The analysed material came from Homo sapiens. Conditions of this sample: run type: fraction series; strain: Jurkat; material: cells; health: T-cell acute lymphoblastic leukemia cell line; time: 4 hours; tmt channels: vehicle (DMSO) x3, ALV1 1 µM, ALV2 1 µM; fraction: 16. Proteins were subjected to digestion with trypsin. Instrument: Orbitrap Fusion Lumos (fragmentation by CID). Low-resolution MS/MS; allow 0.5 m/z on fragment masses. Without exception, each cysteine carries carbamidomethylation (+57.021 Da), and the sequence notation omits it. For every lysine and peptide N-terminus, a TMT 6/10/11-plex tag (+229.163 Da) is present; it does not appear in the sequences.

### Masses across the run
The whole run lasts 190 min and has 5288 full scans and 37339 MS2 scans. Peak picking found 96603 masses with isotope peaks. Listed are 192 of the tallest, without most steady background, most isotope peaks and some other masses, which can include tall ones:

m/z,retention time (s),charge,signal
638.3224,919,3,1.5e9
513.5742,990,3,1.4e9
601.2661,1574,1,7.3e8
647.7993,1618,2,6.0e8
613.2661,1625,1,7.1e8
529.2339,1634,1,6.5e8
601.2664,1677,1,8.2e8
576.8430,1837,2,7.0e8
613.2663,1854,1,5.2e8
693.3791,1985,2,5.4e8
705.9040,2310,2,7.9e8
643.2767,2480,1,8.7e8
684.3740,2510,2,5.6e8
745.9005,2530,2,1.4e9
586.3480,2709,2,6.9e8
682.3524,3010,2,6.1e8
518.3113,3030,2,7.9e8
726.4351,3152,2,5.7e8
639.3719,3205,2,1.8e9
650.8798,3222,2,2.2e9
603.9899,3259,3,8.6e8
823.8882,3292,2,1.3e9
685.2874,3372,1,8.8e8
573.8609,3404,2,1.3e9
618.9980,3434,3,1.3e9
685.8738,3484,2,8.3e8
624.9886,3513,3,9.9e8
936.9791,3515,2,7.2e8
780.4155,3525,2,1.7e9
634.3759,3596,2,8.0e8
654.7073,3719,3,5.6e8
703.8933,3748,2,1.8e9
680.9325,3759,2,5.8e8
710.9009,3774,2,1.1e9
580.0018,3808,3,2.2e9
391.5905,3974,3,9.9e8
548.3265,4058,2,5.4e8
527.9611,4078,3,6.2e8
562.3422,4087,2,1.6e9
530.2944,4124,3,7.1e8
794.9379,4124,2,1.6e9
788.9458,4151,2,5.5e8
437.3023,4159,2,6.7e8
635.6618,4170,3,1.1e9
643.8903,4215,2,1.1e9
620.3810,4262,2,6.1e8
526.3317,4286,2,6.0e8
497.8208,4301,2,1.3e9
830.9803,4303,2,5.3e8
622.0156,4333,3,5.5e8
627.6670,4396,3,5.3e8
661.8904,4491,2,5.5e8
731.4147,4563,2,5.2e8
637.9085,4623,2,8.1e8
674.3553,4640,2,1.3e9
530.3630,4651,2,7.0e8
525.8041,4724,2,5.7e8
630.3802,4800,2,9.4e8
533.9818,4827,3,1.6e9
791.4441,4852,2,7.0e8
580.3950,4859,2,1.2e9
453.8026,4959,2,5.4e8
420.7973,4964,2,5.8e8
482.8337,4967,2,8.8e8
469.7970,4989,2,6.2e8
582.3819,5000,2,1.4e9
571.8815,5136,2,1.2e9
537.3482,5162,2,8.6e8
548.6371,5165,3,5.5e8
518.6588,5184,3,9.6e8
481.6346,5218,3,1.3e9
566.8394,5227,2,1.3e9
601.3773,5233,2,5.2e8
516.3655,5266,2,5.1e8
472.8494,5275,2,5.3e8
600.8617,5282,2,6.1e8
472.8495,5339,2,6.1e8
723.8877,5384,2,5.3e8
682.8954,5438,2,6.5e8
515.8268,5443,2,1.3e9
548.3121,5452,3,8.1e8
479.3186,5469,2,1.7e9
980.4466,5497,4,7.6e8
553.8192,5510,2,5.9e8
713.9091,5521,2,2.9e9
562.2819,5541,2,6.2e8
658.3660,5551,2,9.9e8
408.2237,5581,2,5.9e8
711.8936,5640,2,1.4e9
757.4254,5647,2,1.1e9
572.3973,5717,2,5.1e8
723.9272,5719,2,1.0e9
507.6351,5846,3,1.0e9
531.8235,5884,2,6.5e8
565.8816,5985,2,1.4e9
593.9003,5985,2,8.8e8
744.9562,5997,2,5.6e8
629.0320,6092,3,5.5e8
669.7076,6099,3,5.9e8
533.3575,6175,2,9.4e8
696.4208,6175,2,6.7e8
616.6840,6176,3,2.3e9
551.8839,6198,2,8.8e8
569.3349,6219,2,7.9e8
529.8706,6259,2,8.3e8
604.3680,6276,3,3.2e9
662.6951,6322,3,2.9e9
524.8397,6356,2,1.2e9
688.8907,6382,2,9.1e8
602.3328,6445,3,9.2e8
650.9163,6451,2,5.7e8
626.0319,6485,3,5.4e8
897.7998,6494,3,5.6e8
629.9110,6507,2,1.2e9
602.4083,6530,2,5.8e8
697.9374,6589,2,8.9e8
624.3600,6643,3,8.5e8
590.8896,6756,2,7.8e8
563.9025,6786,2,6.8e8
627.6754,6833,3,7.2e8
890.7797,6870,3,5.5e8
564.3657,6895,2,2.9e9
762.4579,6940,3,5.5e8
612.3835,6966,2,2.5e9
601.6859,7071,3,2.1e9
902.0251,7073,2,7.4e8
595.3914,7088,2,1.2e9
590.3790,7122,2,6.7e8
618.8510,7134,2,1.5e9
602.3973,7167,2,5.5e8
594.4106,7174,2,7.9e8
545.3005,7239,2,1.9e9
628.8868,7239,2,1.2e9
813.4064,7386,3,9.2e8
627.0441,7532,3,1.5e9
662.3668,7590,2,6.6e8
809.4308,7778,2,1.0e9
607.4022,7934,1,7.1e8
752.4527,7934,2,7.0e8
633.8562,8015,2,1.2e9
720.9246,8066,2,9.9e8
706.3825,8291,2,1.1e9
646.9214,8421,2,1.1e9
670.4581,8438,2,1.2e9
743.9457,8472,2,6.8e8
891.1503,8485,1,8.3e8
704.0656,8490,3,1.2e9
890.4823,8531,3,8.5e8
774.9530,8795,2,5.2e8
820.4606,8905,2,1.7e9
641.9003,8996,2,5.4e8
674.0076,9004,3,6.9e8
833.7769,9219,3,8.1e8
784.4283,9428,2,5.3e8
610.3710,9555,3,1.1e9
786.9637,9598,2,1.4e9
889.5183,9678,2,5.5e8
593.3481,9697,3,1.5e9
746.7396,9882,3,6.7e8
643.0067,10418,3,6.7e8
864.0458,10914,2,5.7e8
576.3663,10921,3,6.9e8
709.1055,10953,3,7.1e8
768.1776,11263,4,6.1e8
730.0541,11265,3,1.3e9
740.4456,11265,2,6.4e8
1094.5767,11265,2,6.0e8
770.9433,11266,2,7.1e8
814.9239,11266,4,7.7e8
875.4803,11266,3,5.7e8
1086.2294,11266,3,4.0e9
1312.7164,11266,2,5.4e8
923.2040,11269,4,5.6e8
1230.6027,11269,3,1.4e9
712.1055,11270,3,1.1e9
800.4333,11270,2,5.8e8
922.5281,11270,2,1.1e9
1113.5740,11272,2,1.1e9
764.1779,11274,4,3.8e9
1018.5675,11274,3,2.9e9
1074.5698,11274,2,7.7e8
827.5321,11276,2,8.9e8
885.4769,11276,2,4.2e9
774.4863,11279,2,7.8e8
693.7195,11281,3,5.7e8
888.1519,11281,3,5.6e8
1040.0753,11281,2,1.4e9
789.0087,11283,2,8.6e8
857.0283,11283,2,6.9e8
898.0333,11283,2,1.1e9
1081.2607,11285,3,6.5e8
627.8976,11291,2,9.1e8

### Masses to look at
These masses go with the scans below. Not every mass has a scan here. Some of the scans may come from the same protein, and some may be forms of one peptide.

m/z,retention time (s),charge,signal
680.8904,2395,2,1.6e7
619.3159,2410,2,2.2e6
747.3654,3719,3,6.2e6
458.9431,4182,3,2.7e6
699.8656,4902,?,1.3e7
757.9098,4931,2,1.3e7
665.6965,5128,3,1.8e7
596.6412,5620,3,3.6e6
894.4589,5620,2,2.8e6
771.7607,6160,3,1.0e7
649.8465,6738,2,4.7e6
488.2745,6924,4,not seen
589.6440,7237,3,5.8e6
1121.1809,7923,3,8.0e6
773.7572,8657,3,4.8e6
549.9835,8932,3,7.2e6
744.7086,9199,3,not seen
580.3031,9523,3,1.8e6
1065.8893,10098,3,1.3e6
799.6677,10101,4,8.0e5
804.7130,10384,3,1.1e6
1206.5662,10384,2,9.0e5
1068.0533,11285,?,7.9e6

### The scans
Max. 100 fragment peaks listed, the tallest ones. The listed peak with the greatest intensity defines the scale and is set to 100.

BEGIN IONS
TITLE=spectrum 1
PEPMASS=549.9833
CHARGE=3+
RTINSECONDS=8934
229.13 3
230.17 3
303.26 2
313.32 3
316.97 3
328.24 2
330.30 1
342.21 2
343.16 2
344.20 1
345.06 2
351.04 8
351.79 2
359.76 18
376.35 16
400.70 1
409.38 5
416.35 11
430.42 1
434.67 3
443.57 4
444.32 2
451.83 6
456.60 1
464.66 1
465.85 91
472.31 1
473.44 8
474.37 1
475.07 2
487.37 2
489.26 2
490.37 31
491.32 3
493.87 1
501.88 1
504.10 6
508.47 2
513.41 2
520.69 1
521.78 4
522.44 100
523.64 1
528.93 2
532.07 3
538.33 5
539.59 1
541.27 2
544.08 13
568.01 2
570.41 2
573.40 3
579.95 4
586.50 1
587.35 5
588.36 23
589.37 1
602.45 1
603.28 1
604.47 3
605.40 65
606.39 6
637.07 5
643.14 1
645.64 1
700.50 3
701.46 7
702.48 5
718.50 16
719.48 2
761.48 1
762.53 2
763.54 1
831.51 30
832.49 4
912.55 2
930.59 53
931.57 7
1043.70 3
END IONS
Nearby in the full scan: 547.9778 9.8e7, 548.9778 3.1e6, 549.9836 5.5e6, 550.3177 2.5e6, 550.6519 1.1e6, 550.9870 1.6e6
Assigned peaks: y1 +K (376.35) | y2 +N (490.37) | y3 +D (605.40) | y3 2+ (303.26) | y4 +I (718.50) | y4 2+ (359.76) | y5 2+ +V (409.38) | y7 2+ +EE (538.33) | b3 +PFV (573.40) | b5 +EE (831.51) | b5 2+ (416.35) | b6 +V (930.59) | b6 2+ (465.85) | b7 +I (1043.70) | b7 2+ (522.44) | b9 2+ +DN (637.07) | y2-NH3 (473.44) | y3-H2O (587.35) | y4-H2O (700.50) | y4-NH3 (701.46) | b7-H2O 2+ (513.41) | precursor-H2O 3+ (544.08) | y2 13C (491.32) | y3 13C (606.39) | y4 13C (719.48) | b5 13C (832.49) | b6 13C (931.57)
Best hit: PFVEEVIDNK
Match probability: 0.99

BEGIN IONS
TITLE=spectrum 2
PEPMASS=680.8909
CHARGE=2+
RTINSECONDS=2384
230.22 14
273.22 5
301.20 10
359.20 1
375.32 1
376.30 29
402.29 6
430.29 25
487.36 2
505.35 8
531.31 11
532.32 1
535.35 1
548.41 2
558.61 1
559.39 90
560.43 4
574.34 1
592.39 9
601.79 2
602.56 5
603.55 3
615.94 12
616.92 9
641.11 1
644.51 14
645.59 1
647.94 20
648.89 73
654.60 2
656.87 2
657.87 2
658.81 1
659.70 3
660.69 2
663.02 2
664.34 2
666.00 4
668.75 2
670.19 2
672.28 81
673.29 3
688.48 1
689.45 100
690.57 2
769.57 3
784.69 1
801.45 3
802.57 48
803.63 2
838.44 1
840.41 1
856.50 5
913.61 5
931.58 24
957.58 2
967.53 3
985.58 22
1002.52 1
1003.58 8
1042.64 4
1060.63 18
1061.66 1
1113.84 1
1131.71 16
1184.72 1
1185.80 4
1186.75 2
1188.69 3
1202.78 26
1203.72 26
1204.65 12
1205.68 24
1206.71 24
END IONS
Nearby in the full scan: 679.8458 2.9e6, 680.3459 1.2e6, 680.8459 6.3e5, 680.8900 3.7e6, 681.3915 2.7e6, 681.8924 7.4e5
Assigned peaks: y1 +K (376.30) | y2 +E (505.35) | y3 +S (592.39) | y4 +P (689.45) | y5 +L (802.57) | y6 +E (931.58) | y7 +E (1060.63) | b1 +A (301.20) | b2 +E (430.29) | b3 +E (559.39) | b5 +LP (769.57) | b6 +S (856.50) | b7 +E (985.58) | y2-H2O (487.36) | y6-H2O (913.61) | y7-H2O (1042.64) | b7-H2O (967.53) | a1 (273.22) | a2 (402.29) | a3 (531.31) | a7 (957.58) | b3 13C (560.43) | y4 13C (690.57) | y5 13C (803.63) | y7 13C (1061.66)
Best hit: AEELPSEK
Match probability: 0.99

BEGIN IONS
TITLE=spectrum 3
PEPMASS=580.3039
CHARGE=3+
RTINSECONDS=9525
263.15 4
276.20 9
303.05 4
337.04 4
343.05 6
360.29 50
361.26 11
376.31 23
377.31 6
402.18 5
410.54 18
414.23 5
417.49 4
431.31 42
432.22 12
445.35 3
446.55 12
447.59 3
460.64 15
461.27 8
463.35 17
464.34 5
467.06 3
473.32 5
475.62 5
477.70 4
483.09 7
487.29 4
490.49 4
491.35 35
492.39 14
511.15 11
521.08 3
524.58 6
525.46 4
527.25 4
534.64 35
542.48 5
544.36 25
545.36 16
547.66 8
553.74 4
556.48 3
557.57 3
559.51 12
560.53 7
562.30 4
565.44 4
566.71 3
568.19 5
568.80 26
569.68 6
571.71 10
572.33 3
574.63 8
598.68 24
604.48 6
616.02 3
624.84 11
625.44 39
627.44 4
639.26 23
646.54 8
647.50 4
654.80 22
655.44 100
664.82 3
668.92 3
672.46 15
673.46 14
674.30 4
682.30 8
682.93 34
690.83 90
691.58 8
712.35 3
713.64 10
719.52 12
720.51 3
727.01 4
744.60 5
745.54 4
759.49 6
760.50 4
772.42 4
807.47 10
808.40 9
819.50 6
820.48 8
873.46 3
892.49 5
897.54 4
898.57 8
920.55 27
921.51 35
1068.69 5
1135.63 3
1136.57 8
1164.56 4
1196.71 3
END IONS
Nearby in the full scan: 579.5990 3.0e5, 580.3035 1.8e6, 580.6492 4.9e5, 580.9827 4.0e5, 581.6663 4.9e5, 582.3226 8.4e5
Assigned peaks: y3 +GQR (360.29) | y4 +A (431.31) | y5 +L (544.36) | y6 +Q (672.46) | y7 +F (819.50) | y7 2+ (410.54) | y10 2+ +FGL (568.80) | b5 (807.47) | b6 +L (920.55) | b7 2+ +F (534.64) | b8 2+ +Q (598.68) | b9 2+ +L (654.80) | y4-NH3 (414.23) | y12 2+ or b10 2+ (690.83) | y3 13C (361.26) | y4 13C (432.22)
Best hit: EEDFGLFQLAGQR
Match probability: 0.99

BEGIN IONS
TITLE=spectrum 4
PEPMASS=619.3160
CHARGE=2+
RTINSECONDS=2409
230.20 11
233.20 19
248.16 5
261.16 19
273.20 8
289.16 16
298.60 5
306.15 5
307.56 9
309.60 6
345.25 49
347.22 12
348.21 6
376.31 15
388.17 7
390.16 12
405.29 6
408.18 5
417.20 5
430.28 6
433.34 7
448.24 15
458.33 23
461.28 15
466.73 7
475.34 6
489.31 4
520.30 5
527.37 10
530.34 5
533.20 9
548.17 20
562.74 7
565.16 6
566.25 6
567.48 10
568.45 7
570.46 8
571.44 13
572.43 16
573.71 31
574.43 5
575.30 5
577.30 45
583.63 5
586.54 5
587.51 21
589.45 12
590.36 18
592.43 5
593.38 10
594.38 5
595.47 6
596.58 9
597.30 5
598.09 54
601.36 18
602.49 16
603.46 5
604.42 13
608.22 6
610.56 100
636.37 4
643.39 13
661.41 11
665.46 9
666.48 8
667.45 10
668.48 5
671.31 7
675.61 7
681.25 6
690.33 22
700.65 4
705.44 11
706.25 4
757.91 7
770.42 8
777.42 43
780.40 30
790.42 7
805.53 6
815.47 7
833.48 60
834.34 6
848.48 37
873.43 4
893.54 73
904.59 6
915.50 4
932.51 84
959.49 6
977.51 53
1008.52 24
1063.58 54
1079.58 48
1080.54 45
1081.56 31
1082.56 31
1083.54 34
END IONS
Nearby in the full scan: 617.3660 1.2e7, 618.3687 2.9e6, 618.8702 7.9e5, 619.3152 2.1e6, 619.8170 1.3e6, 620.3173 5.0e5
Assigned peaks: y2 +MR (306.15) | y3 +V (405.29) | y4 +Q (533.20) | y6 +CS (780.40) | y7 +L (893.54) | b1 +D (345.25) | b2 +L (458.33) | b4 +CS (705.44) | b5 +Q (833.48) | b6 +V (932.51) | b7 +M (1063.58) | y2-NH3 (289.16) | b5-H2O (815.47) | b6-NH3 (915.50) | a2 (430.28) | a3 (590.36) | precursor-H2O 2+ (610.56) | b4 13C (706.25) | b5 13C (834.34)
Best hit: DLCSQVMR
Match probability: 0.95

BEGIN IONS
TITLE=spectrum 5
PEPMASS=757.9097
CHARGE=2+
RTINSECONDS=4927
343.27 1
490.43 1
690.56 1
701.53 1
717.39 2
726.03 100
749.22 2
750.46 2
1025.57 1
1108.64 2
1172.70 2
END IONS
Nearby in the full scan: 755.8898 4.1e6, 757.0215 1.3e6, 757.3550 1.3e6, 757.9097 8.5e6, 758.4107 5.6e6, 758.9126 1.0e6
Assigned peaks: y6 (1025.57) | b1 +L (343.27) | b2 +F (490.43) | b4 +ME (750.46) | precursor-H2O 2+ (749.22)
Best hit: LFMEM[Oxidation]NQK
Match probability: 0.70
Other candidates: LFM[Oxidation]EMNQK (confidence 0.20)
The peaks do not settle the modification site.

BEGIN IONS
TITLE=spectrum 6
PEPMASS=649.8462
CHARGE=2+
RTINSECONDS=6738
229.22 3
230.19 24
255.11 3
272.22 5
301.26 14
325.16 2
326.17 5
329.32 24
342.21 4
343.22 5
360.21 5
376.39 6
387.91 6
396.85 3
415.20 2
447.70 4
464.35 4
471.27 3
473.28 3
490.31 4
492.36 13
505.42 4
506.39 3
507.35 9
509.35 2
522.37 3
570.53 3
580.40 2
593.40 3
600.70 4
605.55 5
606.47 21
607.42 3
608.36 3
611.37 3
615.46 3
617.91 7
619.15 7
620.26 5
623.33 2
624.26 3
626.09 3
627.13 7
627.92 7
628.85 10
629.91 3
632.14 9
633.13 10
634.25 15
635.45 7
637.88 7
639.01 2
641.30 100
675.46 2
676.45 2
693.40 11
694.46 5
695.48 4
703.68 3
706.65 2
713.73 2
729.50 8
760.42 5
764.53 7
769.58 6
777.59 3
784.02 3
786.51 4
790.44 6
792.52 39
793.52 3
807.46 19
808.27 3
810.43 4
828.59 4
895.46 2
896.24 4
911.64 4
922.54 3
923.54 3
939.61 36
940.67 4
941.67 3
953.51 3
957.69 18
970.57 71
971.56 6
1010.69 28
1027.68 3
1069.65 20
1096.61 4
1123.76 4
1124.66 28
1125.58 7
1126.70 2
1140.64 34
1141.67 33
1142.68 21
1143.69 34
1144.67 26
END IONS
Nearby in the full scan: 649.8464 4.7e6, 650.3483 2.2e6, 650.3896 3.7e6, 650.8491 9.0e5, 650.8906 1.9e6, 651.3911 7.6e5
Assigned peaks: y3 +ANR (360.21) | y4 +F (507.35) | y5 +W (693.40) | y6 +N (807.46) | y7 +Y (970.57) | b1 +V (329.32) | b2 +Y (492.36) | b3 +N (606.47) | b4 +W (792.52) | b5 +F (939.61) | b6 +A (1010.69) | b7 +N (1124.66) | y2-NH3 (272.22) | y3-NH3 (343.22) | y4-NH3 (490.31) | y5-NH3 (676.45) | y6-NH3 (790.44) | y7-NH3 (953.51) | b5-NH3 (922.54) | a1 (301.26) | a2 (464.35) | precursor-H2O 2+ (641.30) | b3 13C (607.42) | y5 13C (694.46) | b4 13C (793.52) | y6 13C (808.27) | b5 13C (940.67) | y7 13C (971.56) | b7 13C (1125.58)
Best hit: VYNWFANR
Match probability: 0.99

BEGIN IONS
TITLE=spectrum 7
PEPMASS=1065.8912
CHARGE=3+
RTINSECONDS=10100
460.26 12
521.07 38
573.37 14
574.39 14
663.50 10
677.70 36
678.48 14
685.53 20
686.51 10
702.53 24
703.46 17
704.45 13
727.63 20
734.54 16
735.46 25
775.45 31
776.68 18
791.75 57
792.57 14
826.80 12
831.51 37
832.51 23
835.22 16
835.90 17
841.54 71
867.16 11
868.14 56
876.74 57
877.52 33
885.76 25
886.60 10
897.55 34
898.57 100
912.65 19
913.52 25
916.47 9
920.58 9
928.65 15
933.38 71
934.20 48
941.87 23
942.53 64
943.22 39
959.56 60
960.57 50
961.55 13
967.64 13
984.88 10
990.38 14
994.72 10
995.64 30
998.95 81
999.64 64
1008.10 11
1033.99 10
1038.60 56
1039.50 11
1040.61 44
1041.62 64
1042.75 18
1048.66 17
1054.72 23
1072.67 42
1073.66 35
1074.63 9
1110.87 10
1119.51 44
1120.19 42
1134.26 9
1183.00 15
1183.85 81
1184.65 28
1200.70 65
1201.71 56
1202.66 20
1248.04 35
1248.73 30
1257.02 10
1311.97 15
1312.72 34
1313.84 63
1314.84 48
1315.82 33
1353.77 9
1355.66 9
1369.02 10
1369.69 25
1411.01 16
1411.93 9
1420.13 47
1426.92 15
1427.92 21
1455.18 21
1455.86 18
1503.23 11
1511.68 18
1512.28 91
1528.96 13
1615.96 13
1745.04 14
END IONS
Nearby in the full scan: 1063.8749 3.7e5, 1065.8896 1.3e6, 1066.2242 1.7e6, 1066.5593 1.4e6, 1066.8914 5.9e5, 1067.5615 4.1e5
Assigned peaks: y5 (574.39) | y6 +Q (702.53) | y7 +E (831.51) | y8 +Q (959.56) | y9 +L (1072.67) | y10 +Q (1200.70) | y11 +L (1313.84) | y12 +L (1426.92) | b3 +ETI (573.37) | b5 +MA (775.45) | b6 +H (912.65) | b7 +Q (1040.61) | b7 2+ (521.07) | b10 +PTD (1353.77) | b12 2+ +VE (791.75) | b13 2+ +S (835.22) | b14 2+ +T (885.76) | b16 2+ +LL (998.95) | b18 2+ +QL (1119.51) | b20 2+ +QE (1248.04) | b21 2+ +Q (1311.97) | b25 2+ (1511.68) | y4 or b2 (460.26) | y24 2+ or b22 2+ (1369.02) | y7 13C (832.51) | y9 13C (1073.66) | y10 13C (1201.71) | y11 13C (1314.84)
Best hit: ETIMAHQPTDVESTLLQLQEQNTAIR
Match probability: 0.99

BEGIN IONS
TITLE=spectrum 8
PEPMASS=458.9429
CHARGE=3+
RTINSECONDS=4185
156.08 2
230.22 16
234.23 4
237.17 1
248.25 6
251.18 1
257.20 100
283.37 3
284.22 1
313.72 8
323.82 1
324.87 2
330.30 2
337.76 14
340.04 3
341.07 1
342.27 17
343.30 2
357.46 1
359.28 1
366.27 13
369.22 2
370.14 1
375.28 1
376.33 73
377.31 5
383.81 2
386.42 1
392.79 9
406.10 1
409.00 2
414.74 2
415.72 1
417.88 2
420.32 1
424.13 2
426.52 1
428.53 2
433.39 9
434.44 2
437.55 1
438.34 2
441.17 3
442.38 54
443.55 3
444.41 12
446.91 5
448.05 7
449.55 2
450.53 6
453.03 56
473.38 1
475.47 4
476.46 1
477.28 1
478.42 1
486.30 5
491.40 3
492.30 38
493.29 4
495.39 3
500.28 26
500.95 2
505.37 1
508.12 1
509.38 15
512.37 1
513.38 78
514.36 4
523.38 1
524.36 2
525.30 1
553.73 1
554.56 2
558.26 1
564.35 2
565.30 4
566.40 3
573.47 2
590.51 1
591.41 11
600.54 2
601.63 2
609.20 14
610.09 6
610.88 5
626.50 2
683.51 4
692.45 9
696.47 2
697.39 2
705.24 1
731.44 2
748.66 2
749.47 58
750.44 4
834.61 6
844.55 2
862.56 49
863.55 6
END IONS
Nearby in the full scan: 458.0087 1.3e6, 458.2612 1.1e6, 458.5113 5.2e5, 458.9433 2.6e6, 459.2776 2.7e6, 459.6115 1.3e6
Assigned peaks: y1 +K (376.33) | y2 +H (513.38) | y2 2+ (257.20) | y3 2+ +I (313.72) | y4 +G (683.51) | y4 2+ (342.27) | y5 2+ +T (392.79) | y6 2+ +V (442.38) | b2 +FD (492.30) | b3 +V (591.41) | b4 +T (692.45) | b5 +G (749.47) | b6 +I (862.56) | y2-H2O (495.39) | y6-H2O 2+ (433.39) | b3-H2O (573.47) | b4-H2O 2+ (337.76) | b5-H2O 2+ (366.27) | b7 2+ or y7 2+ (500.28) | precursor-H2O 3+ (453.03) | b2 13C (493.29) | y2 13C (514.36) | b5 13C (750.44) | b6 13C (863.55)
Best hit: FDVTGIHK
Match probability: 0.99

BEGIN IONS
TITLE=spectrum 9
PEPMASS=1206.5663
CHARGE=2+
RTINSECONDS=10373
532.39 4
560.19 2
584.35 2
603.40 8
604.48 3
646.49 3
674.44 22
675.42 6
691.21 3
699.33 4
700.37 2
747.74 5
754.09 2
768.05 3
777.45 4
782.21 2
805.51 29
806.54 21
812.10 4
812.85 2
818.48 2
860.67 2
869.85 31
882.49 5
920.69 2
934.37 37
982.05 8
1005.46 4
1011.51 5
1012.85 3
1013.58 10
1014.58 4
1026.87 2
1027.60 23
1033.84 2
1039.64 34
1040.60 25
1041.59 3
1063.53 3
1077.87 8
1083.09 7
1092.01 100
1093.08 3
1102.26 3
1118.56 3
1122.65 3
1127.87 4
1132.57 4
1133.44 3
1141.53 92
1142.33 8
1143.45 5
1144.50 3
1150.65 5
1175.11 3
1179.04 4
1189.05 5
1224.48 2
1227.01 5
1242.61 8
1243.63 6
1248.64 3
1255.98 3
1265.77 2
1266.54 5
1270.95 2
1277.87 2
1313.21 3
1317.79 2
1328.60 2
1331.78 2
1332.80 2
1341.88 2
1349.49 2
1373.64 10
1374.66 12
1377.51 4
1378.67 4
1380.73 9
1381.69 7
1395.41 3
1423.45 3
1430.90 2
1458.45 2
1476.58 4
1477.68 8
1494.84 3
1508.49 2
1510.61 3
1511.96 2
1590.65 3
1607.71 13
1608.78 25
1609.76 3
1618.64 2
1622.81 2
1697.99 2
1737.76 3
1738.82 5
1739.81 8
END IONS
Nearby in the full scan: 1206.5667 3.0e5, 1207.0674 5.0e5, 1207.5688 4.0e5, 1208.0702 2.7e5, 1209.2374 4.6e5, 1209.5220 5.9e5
Assigned peaks: y5 (675.42) | y11 (1373.64) | y13 +PH (1607.71) | y14 +M (1738.82) | b3 +SSQ (532.39) | b4 +A (603.40) | b5 +A (674.44) | b6 +M (805.51) | b8 +PH (1039.64) | b10 +PE (1265.77) | b11 +D (1380.73) | b13 +LE (1622.81) | b15 2+ +DE (934.37) | b9-H2O (1118.56) | b10-NH3 (1248.64) | a5 (646.49) | a6 (777.45) | a8 (1011.51) | y14 2+ or b14 2+ (869.85) | b4 13C (604.48) | b8 13C (1040.60) | b11 13C (1381.69)
Best hit: SSQAAMPHPEDLEDEWEVI
Match probability: 0.99

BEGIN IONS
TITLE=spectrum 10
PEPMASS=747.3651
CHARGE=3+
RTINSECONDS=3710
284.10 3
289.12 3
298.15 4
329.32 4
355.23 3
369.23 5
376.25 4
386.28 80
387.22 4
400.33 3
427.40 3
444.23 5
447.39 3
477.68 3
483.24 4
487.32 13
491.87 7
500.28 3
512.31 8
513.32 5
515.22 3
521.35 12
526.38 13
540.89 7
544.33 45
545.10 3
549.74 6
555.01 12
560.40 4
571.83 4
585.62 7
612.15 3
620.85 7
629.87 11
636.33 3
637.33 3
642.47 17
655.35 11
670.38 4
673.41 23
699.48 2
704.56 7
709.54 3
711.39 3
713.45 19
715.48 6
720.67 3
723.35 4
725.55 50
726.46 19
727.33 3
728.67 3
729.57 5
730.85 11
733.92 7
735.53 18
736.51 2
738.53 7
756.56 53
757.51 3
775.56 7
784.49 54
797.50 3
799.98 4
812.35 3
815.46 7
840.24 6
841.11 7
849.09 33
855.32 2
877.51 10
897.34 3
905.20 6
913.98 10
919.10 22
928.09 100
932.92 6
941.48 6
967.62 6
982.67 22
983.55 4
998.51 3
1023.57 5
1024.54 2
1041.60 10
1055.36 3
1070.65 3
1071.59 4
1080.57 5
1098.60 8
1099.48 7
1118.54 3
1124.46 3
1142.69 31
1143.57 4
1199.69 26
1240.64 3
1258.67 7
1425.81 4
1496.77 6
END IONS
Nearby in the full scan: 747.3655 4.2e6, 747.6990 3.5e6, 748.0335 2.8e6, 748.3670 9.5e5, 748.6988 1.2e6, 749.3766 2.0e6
Assigned peaks: y4 (386.28) | y5 +T (487.32) | y6 +G (544.33) | y7 +E (673.41) | y9 +AA (815.46) | y11 +PE (1041.60) | y11 2+ (521.35) | y12 +G (1098.60) | y13 +C (1258.67) | y13 2+ (629.87) | y16 2+ +NPE (799.98) | b1 +V (329.32) | b2 +A (400.33) | b4 +LE (642.47) | b5 +N (756.56) | b7 +PE (982.67) | b8 +C (1142.69) | b9 +G (1199.69) | b11 +PE (1425.81) | b11 2+ (713.45) | b12 +A (1496.77) | b13 2+ +A (784.49) | b14 2+ +E (849.09) | b15 2+ +G (877.51) | b16 2+ +T (928.09) | y4-NH3 (369.23) | y6-H2O (526.38) | y7-H2O (655.35) | y9-H2O (797.50) | y11-H2O (1023.57) | y13-H2O (1240.64) | b5-H2O (738.53) | b16-H2O 2+ (919.10) | y4 13C (387.22) | b5 13C (757.51) | b7 13C (983.55) | y11-H2O 13C (1024.54) | b8 13C (1143.57)
Best hit: VALENPECGPEAAEGTPGGR
Match probability: 0.99

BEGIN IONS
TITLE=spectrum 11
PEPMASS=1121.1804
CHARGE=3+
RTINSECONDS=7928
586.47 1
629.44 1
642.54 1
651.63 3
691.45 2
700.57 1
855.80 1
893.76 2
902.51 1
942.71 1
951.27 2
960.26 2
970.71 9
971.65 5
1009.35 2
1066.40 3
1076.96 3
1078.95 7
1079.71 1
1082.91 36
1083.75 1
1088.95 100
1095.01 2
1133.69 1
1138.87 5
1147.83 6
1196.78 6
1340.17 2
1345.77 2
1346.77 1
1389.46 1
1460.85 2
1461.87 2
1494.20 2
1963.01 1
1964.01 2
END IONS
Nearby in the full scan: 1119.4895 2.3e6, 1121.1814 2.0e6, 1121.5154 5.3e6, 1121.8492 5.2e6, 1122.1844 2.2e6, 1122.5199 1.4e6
Assigned peaks: y14 2+ (1009.35) | y17 2+ +YPD (1196.78) | b8 (970.71) | b12 (1460.85) | b16 (1963.01) | y9-H3PO4 2+ (651.63) | y17-H3PO4 2+ (1147.83) | precursor-H3PO4 3+ (1088.95) | b8 13C (971.65) | b12 13C (1461.87) | b16 13C (1964.01)
Best hit: GSLVGLVDYPDDEEEDEEEESS[Phospho]PRK
Match probability: 0.65
Other candidates: GSLVGLVDYPDDEEEDEEEES[Phospho]SPRK (confidence 0.15)
The peaks do not settle the modification site.

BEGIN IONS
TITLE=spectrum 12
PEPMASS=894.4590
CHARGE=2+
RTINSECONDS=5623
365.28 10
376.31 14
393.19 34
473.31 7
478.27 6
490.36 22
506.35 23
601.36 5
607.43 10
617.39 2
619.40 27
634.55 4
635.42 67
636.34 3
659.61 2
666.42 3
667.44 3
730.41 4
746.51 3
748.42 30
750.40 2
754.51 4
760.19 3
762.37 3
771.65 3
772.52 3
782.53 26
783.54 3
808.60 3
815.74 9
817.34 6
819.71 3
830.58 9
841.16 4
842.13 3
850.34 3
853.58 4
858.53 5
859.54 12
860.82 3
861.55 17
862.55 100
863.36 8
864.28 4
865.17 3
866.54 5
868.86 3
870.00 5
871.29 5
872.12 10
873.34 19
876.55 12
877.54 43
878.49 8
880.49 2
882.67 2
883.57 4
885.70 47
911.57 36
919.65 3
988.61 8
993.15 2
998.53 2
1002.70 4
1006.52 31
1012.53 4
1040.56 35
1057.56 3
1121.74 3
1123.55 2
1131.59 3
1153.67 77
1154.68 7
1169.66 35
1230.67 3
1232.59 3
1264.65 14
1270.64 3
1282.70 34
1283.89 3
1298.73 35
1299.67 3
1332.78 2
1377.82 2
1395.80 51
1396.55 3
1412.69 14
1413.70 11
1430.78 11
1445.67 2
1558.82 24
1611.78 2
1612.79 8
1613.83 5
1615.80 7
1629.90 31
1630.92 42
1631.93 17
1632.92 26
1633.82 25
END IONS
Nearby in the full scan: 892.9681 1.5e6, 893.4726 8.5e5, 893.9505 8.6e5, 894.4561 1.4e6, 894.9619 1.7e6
Assigned peaks: y1 +K (376.31) | y2 +N (490.36) | y3 +E (619.40) | y4 +E (748.42) | y5 +E (877.54) | y6 +E (1006.52) | y7 +F (1153.67) | y8 +E (1282.70) | y9 +L (1395.80) | b1 +Y (393.19) | b2 +L (506.35) | b3 +E (635.42) | b4 +F (782.53) | b5 +E (911.57) | b6 +E (1040.56) | b7 +E (1169.66) | b8 +E (1298.73) | b9 +N (1412.69) | y2-NH3 (473.31) | y3-H2O (601.36) | y4-H2O (730.41) | y5-H2O (859.54) | y6-H2O (988.61) | y8-H2O (1264.65) | y9-H2O (1377.82) | b3-H2O (617.39) | a1 (365.28) | a3 (607.43) | a4 (754.51) | a5 (883.57) | a8 (1270.64) | precursor-H2O 2+ (885.70) | b3 13C (636.34) | b4 13C (783.54) | y5 13C (878.49) | y7 13C (1154.68) | y8 13C (1283.89) | b8 13C (1299.67) | b9 13C (1413.70)
Best hit: YLEFEEEENK
Match probability: 0.99

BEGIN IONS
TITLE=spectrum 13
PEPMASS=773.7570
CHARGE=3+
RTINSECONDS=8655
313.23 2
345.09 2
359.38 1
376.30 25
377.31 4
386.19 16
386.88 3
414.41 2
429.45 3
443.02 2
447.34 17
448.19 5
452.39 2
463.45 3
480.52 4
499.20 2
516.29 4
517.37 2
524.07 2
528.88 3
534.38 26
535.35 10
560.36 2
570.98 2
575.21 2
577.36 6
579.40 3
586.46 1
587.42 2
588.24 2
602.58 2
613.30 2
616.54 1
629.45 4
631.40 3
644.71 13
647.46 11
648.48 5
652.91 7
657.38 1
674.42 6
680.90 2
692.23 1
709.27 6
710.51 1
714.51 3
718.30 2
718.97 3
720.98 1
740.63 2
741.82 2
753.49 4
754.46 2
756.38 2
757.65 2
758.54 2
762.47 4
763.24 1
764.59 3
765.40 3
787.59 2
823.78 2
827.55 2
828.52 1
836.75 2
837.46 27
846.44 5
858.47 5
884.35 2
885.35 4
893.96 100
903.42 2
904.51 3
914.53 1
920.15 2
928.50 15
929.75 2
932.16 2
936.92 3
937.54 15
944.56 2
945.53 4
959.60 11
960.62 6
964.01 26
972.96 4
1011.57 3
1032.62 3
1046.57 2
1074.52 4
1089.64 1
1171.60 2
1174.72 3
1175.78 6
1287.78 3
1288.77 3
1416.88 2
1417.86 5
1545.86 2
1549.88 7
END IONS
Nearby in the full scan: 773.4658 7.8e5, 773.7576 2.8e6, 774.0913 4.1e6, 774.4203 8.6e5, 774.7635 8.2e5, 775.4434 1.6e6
Assigned peaks: y1 +K (376.30) | y2 +A (447.34) | y3 +S (534.38) | y4 +L (647.46) | y7 +EQQ (1032.62) | y10 2+ +SQL (680.90) | b3 +ENS (560.36) | b4 +A (631.40) | b6 +SQ (846.44) | b7 +I (959.60) | b8 +S (1046.57) | b9 +Q (1174.72) | b10 +L (1287.78) | b10 2+ (644.71) | b14 2+ (893.96) | y4-H2O (629.45) | y1 13C (377.31) | y2 13C (448.19) | y3 13C (535.35) | y4 13C (648.48) | b7 13C (960.62)
Best hit: ENSASQISQLEQQLSAK
Match probability: 0.99

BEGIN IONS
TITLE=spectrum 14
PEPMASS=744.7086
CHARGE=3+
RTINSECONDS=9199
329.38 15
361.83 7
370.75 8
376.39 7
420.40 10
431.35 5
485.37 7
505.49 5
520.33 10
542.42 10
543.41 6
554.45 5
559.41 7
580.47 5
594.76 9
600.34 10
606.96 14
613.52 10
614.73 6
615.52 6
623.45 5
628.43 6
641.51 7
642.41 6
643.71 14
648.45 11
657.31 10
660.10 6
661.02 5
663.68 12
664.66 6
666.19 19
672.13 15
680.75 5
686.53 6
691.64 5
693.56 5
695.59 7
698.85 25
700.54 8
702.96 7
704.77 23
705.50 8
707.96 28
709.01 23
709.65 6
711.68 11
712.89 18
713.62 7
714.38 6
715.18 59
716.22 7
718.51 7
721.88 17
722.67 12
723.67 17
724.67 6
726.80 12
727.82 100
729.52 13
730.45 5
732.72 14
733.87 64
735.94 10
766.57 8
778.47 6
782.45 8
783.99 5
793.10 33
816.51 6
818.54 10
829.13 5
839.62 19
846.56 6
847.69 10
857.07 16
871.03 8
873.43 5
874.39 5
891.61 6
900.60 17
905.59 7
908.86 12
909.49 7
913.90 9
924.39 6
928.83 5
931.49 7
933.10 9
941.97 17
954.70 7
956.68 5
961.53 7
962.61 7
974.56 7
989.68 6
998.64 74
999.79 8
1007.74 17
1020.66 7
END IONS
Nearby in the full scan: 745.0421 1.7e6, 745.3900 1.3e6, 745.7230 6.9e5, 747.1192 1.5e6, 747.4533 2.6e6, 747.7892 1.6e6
Assigned peaks: y5 (520.33) | y6 +Q (648.45) | y8 +GL (818.54) | y9 +S (905.59) | b1 +V (329.38) | b3 +PQ (554.45) | b4 +S (641.51) | b6 +VV (839.62) | b9 2+ +DEE (606.96) | b11 2+ +DS (707.96) | b13 2+ +GL (793.10) | b14 2+ +Q (857.07) | b15 2+ +S (900.60) | b17 2+ +TL (1007.74) | b17-H2O 2+ (998.64)
Best hit: VPQSVVDEEDSGLQSTLEA
Match probability: 0.90

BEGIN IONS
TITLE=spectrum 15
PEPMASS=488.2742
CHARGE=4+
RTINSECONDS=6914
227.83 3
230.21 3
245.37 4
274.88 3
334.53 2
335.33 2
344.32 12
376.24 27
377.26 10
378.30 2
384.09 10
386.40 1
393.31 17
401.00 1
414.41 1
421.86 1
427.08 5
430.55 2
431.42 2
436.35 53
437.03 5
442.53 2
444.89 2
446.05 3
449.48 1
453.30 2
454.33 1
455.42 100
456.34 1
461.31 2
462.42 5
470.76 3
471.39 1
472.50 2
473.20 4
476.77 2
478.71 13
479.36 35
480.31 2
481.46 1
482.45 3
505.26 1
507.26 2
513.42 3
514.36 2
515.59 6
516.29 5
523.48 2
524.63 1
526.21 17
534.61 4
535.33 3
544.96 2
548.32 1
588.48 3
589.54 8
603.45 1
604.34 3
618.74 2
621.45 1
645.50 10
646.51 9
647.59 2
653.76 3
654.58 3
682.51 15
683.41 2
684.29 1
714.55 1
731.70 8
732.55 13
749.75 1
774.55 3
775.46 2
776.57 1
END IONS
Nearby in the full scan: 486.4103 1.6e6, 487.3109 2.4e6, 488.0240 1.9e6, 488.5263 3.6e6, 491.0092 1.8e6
Assigned peaks: nothing assigned
Best hit: no reliable match

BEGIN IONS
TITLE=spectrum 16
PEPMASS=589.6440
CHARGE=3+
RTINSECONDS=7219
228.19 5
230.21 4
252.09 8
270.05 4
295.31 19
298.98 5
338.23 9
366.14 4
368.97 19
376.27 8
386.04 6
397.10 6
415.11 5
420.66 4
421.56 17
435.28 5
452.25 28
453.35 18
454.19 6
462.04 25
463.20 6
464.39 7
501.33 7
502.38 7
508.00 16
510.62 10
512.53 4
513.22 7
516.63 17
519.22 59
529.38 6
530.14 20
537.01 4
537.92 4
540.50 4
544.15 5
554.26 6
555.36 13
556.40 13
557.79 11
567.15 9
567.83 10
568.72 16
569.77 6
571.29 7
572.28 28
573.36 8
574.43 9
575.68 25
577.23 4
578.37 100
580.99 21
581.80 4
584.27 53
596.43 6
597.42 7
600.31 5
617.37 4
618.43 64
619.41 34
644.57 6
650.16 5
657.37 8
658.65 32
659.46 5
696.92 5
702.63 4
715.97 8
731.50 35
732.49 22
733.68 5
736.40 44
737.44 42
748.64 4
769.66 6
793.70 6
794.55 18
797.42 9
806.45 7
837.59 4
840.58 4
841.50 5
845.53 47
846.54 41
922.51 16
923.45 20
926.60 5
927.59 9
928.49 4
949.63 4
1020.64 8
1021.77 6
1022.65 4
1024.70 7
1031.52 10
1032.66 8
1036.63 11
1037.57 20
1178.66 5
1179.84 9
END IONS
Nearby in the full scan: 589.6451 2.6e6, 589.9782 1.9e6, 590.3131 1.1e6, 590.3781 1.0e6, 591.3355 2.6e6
Assigned peaks: y2 +YR (338.23) | y3 +N (452.25) | y4 2+ +H (295.31) | y5 +F (736.40) | y5 2+ (368.97) | y6 +W (922.51) | y6 2+ (462.04) | y7 +N (1036.63) | y8 2+ +I (575.68) | b4 (618.43) | b5 +I (731.50) | b6 +N (845.53) | b7 +W (1031.52) | b7 2+ (516.63) | b8 +F (1178.66) | b9 2+ +H (658.65) | y3-NH3 (435.28) | y4-H2O (571.29) | y4-NH3 (572.28) | b3-H2O (501.33) | b8-H2O 2+ (580.99) | y7 2+ or b3 (519.22) | y4-NH3 13C (573.36) | b4 13C (619.41) | b5 13C (732.49) | b7 13C (1032.66)
Best hit: TSTVINWFHNYR
Match probability: 0.99

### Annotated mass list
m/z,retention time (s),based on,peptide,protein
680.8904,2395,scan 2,AEELPSEK,ZNF622
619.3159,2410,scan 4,DLCSQVMR,DDX54
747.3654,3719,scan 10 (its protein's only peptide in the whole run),VALENPECGPEAAEGTPGGR,R3HDM4 (rests on one peptide)
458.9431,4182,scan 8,FDVTGIHK,TECPR2
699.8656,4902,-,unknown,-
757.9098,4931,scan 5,LFMEM[Oxidation]NQK (site uncertain),PPP2R5D (or a close relative)
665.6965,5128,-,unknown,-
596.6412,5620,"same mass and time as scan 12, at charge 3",YLEFEEEENK,GLMN
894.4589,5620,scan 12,YLEFEEEENK,GLMN
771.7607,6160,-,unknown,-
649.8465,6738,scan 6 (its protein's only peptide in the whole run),VYNWFANR,HMBOX1 (or a close relative) (rests on one peptide)
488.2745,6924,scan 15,unknown,-
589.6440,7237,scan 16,TSTVINWFHNYR,CUX1
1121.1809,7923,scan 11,GSLVGLVDYPDDEEEDEEEESS[Phospho]PRK (uncertain),"PPP4R3B, if the peptide is right"
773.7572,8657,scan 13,ENSASQISQLEQQLSAK,CUX1
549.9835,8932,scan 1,PFVEEVIDNK,GLMN
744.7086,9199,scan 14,VPQSVVDEEDSGLQSTLEA,DDX54
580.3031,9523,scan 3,EEDFGLFQLAGQR,GLMN
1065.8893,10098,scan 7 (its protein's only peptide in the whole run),ETIMAHQPTDVESTLLQLQEQNTAIR,SPECC1L (rests on one peptide)
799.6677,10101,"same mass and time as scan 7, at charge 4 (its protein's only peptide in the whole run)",ETIMAHQPTDVESTLLQLQEQNTAIR,SPECC1L (rests on one peptide)
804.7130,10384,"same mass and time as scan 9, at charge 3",SSQAAMPHPEDLEDEWEVI,TECPR2
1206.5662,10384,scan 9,SSQAAMPHPEDLEDEWEVI,TECPR2
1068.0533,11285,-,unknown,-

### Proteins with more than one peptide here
- Scans 1, 3 and 12: 3 peptides of Glomulin (GLMN, Q92990). These scans cover residues 23-35, 186-195 and 271-280 of its 594 residues.
- Scans 4 and 14: 2 peptides of ATP-dependent RNA helicase DDX54 (DDX54, Q8TDD1). These scans cover residues 483-501 and 584-591 of its 881 residues.
- Scans 8 and 9: 2 peptides of Tectonin beta-propeller repeat-containing protein 2 (TECPR2, O15040). These scans cover residues 120-127 and 1393-1411 of its 1411 residues.
- Scans 13 and 16: 2 peptides of Homeobox protein cut-like 1 (CUX1, P39880). These scans cover residues 318-334 and 1285-1296 of its 1505 residues.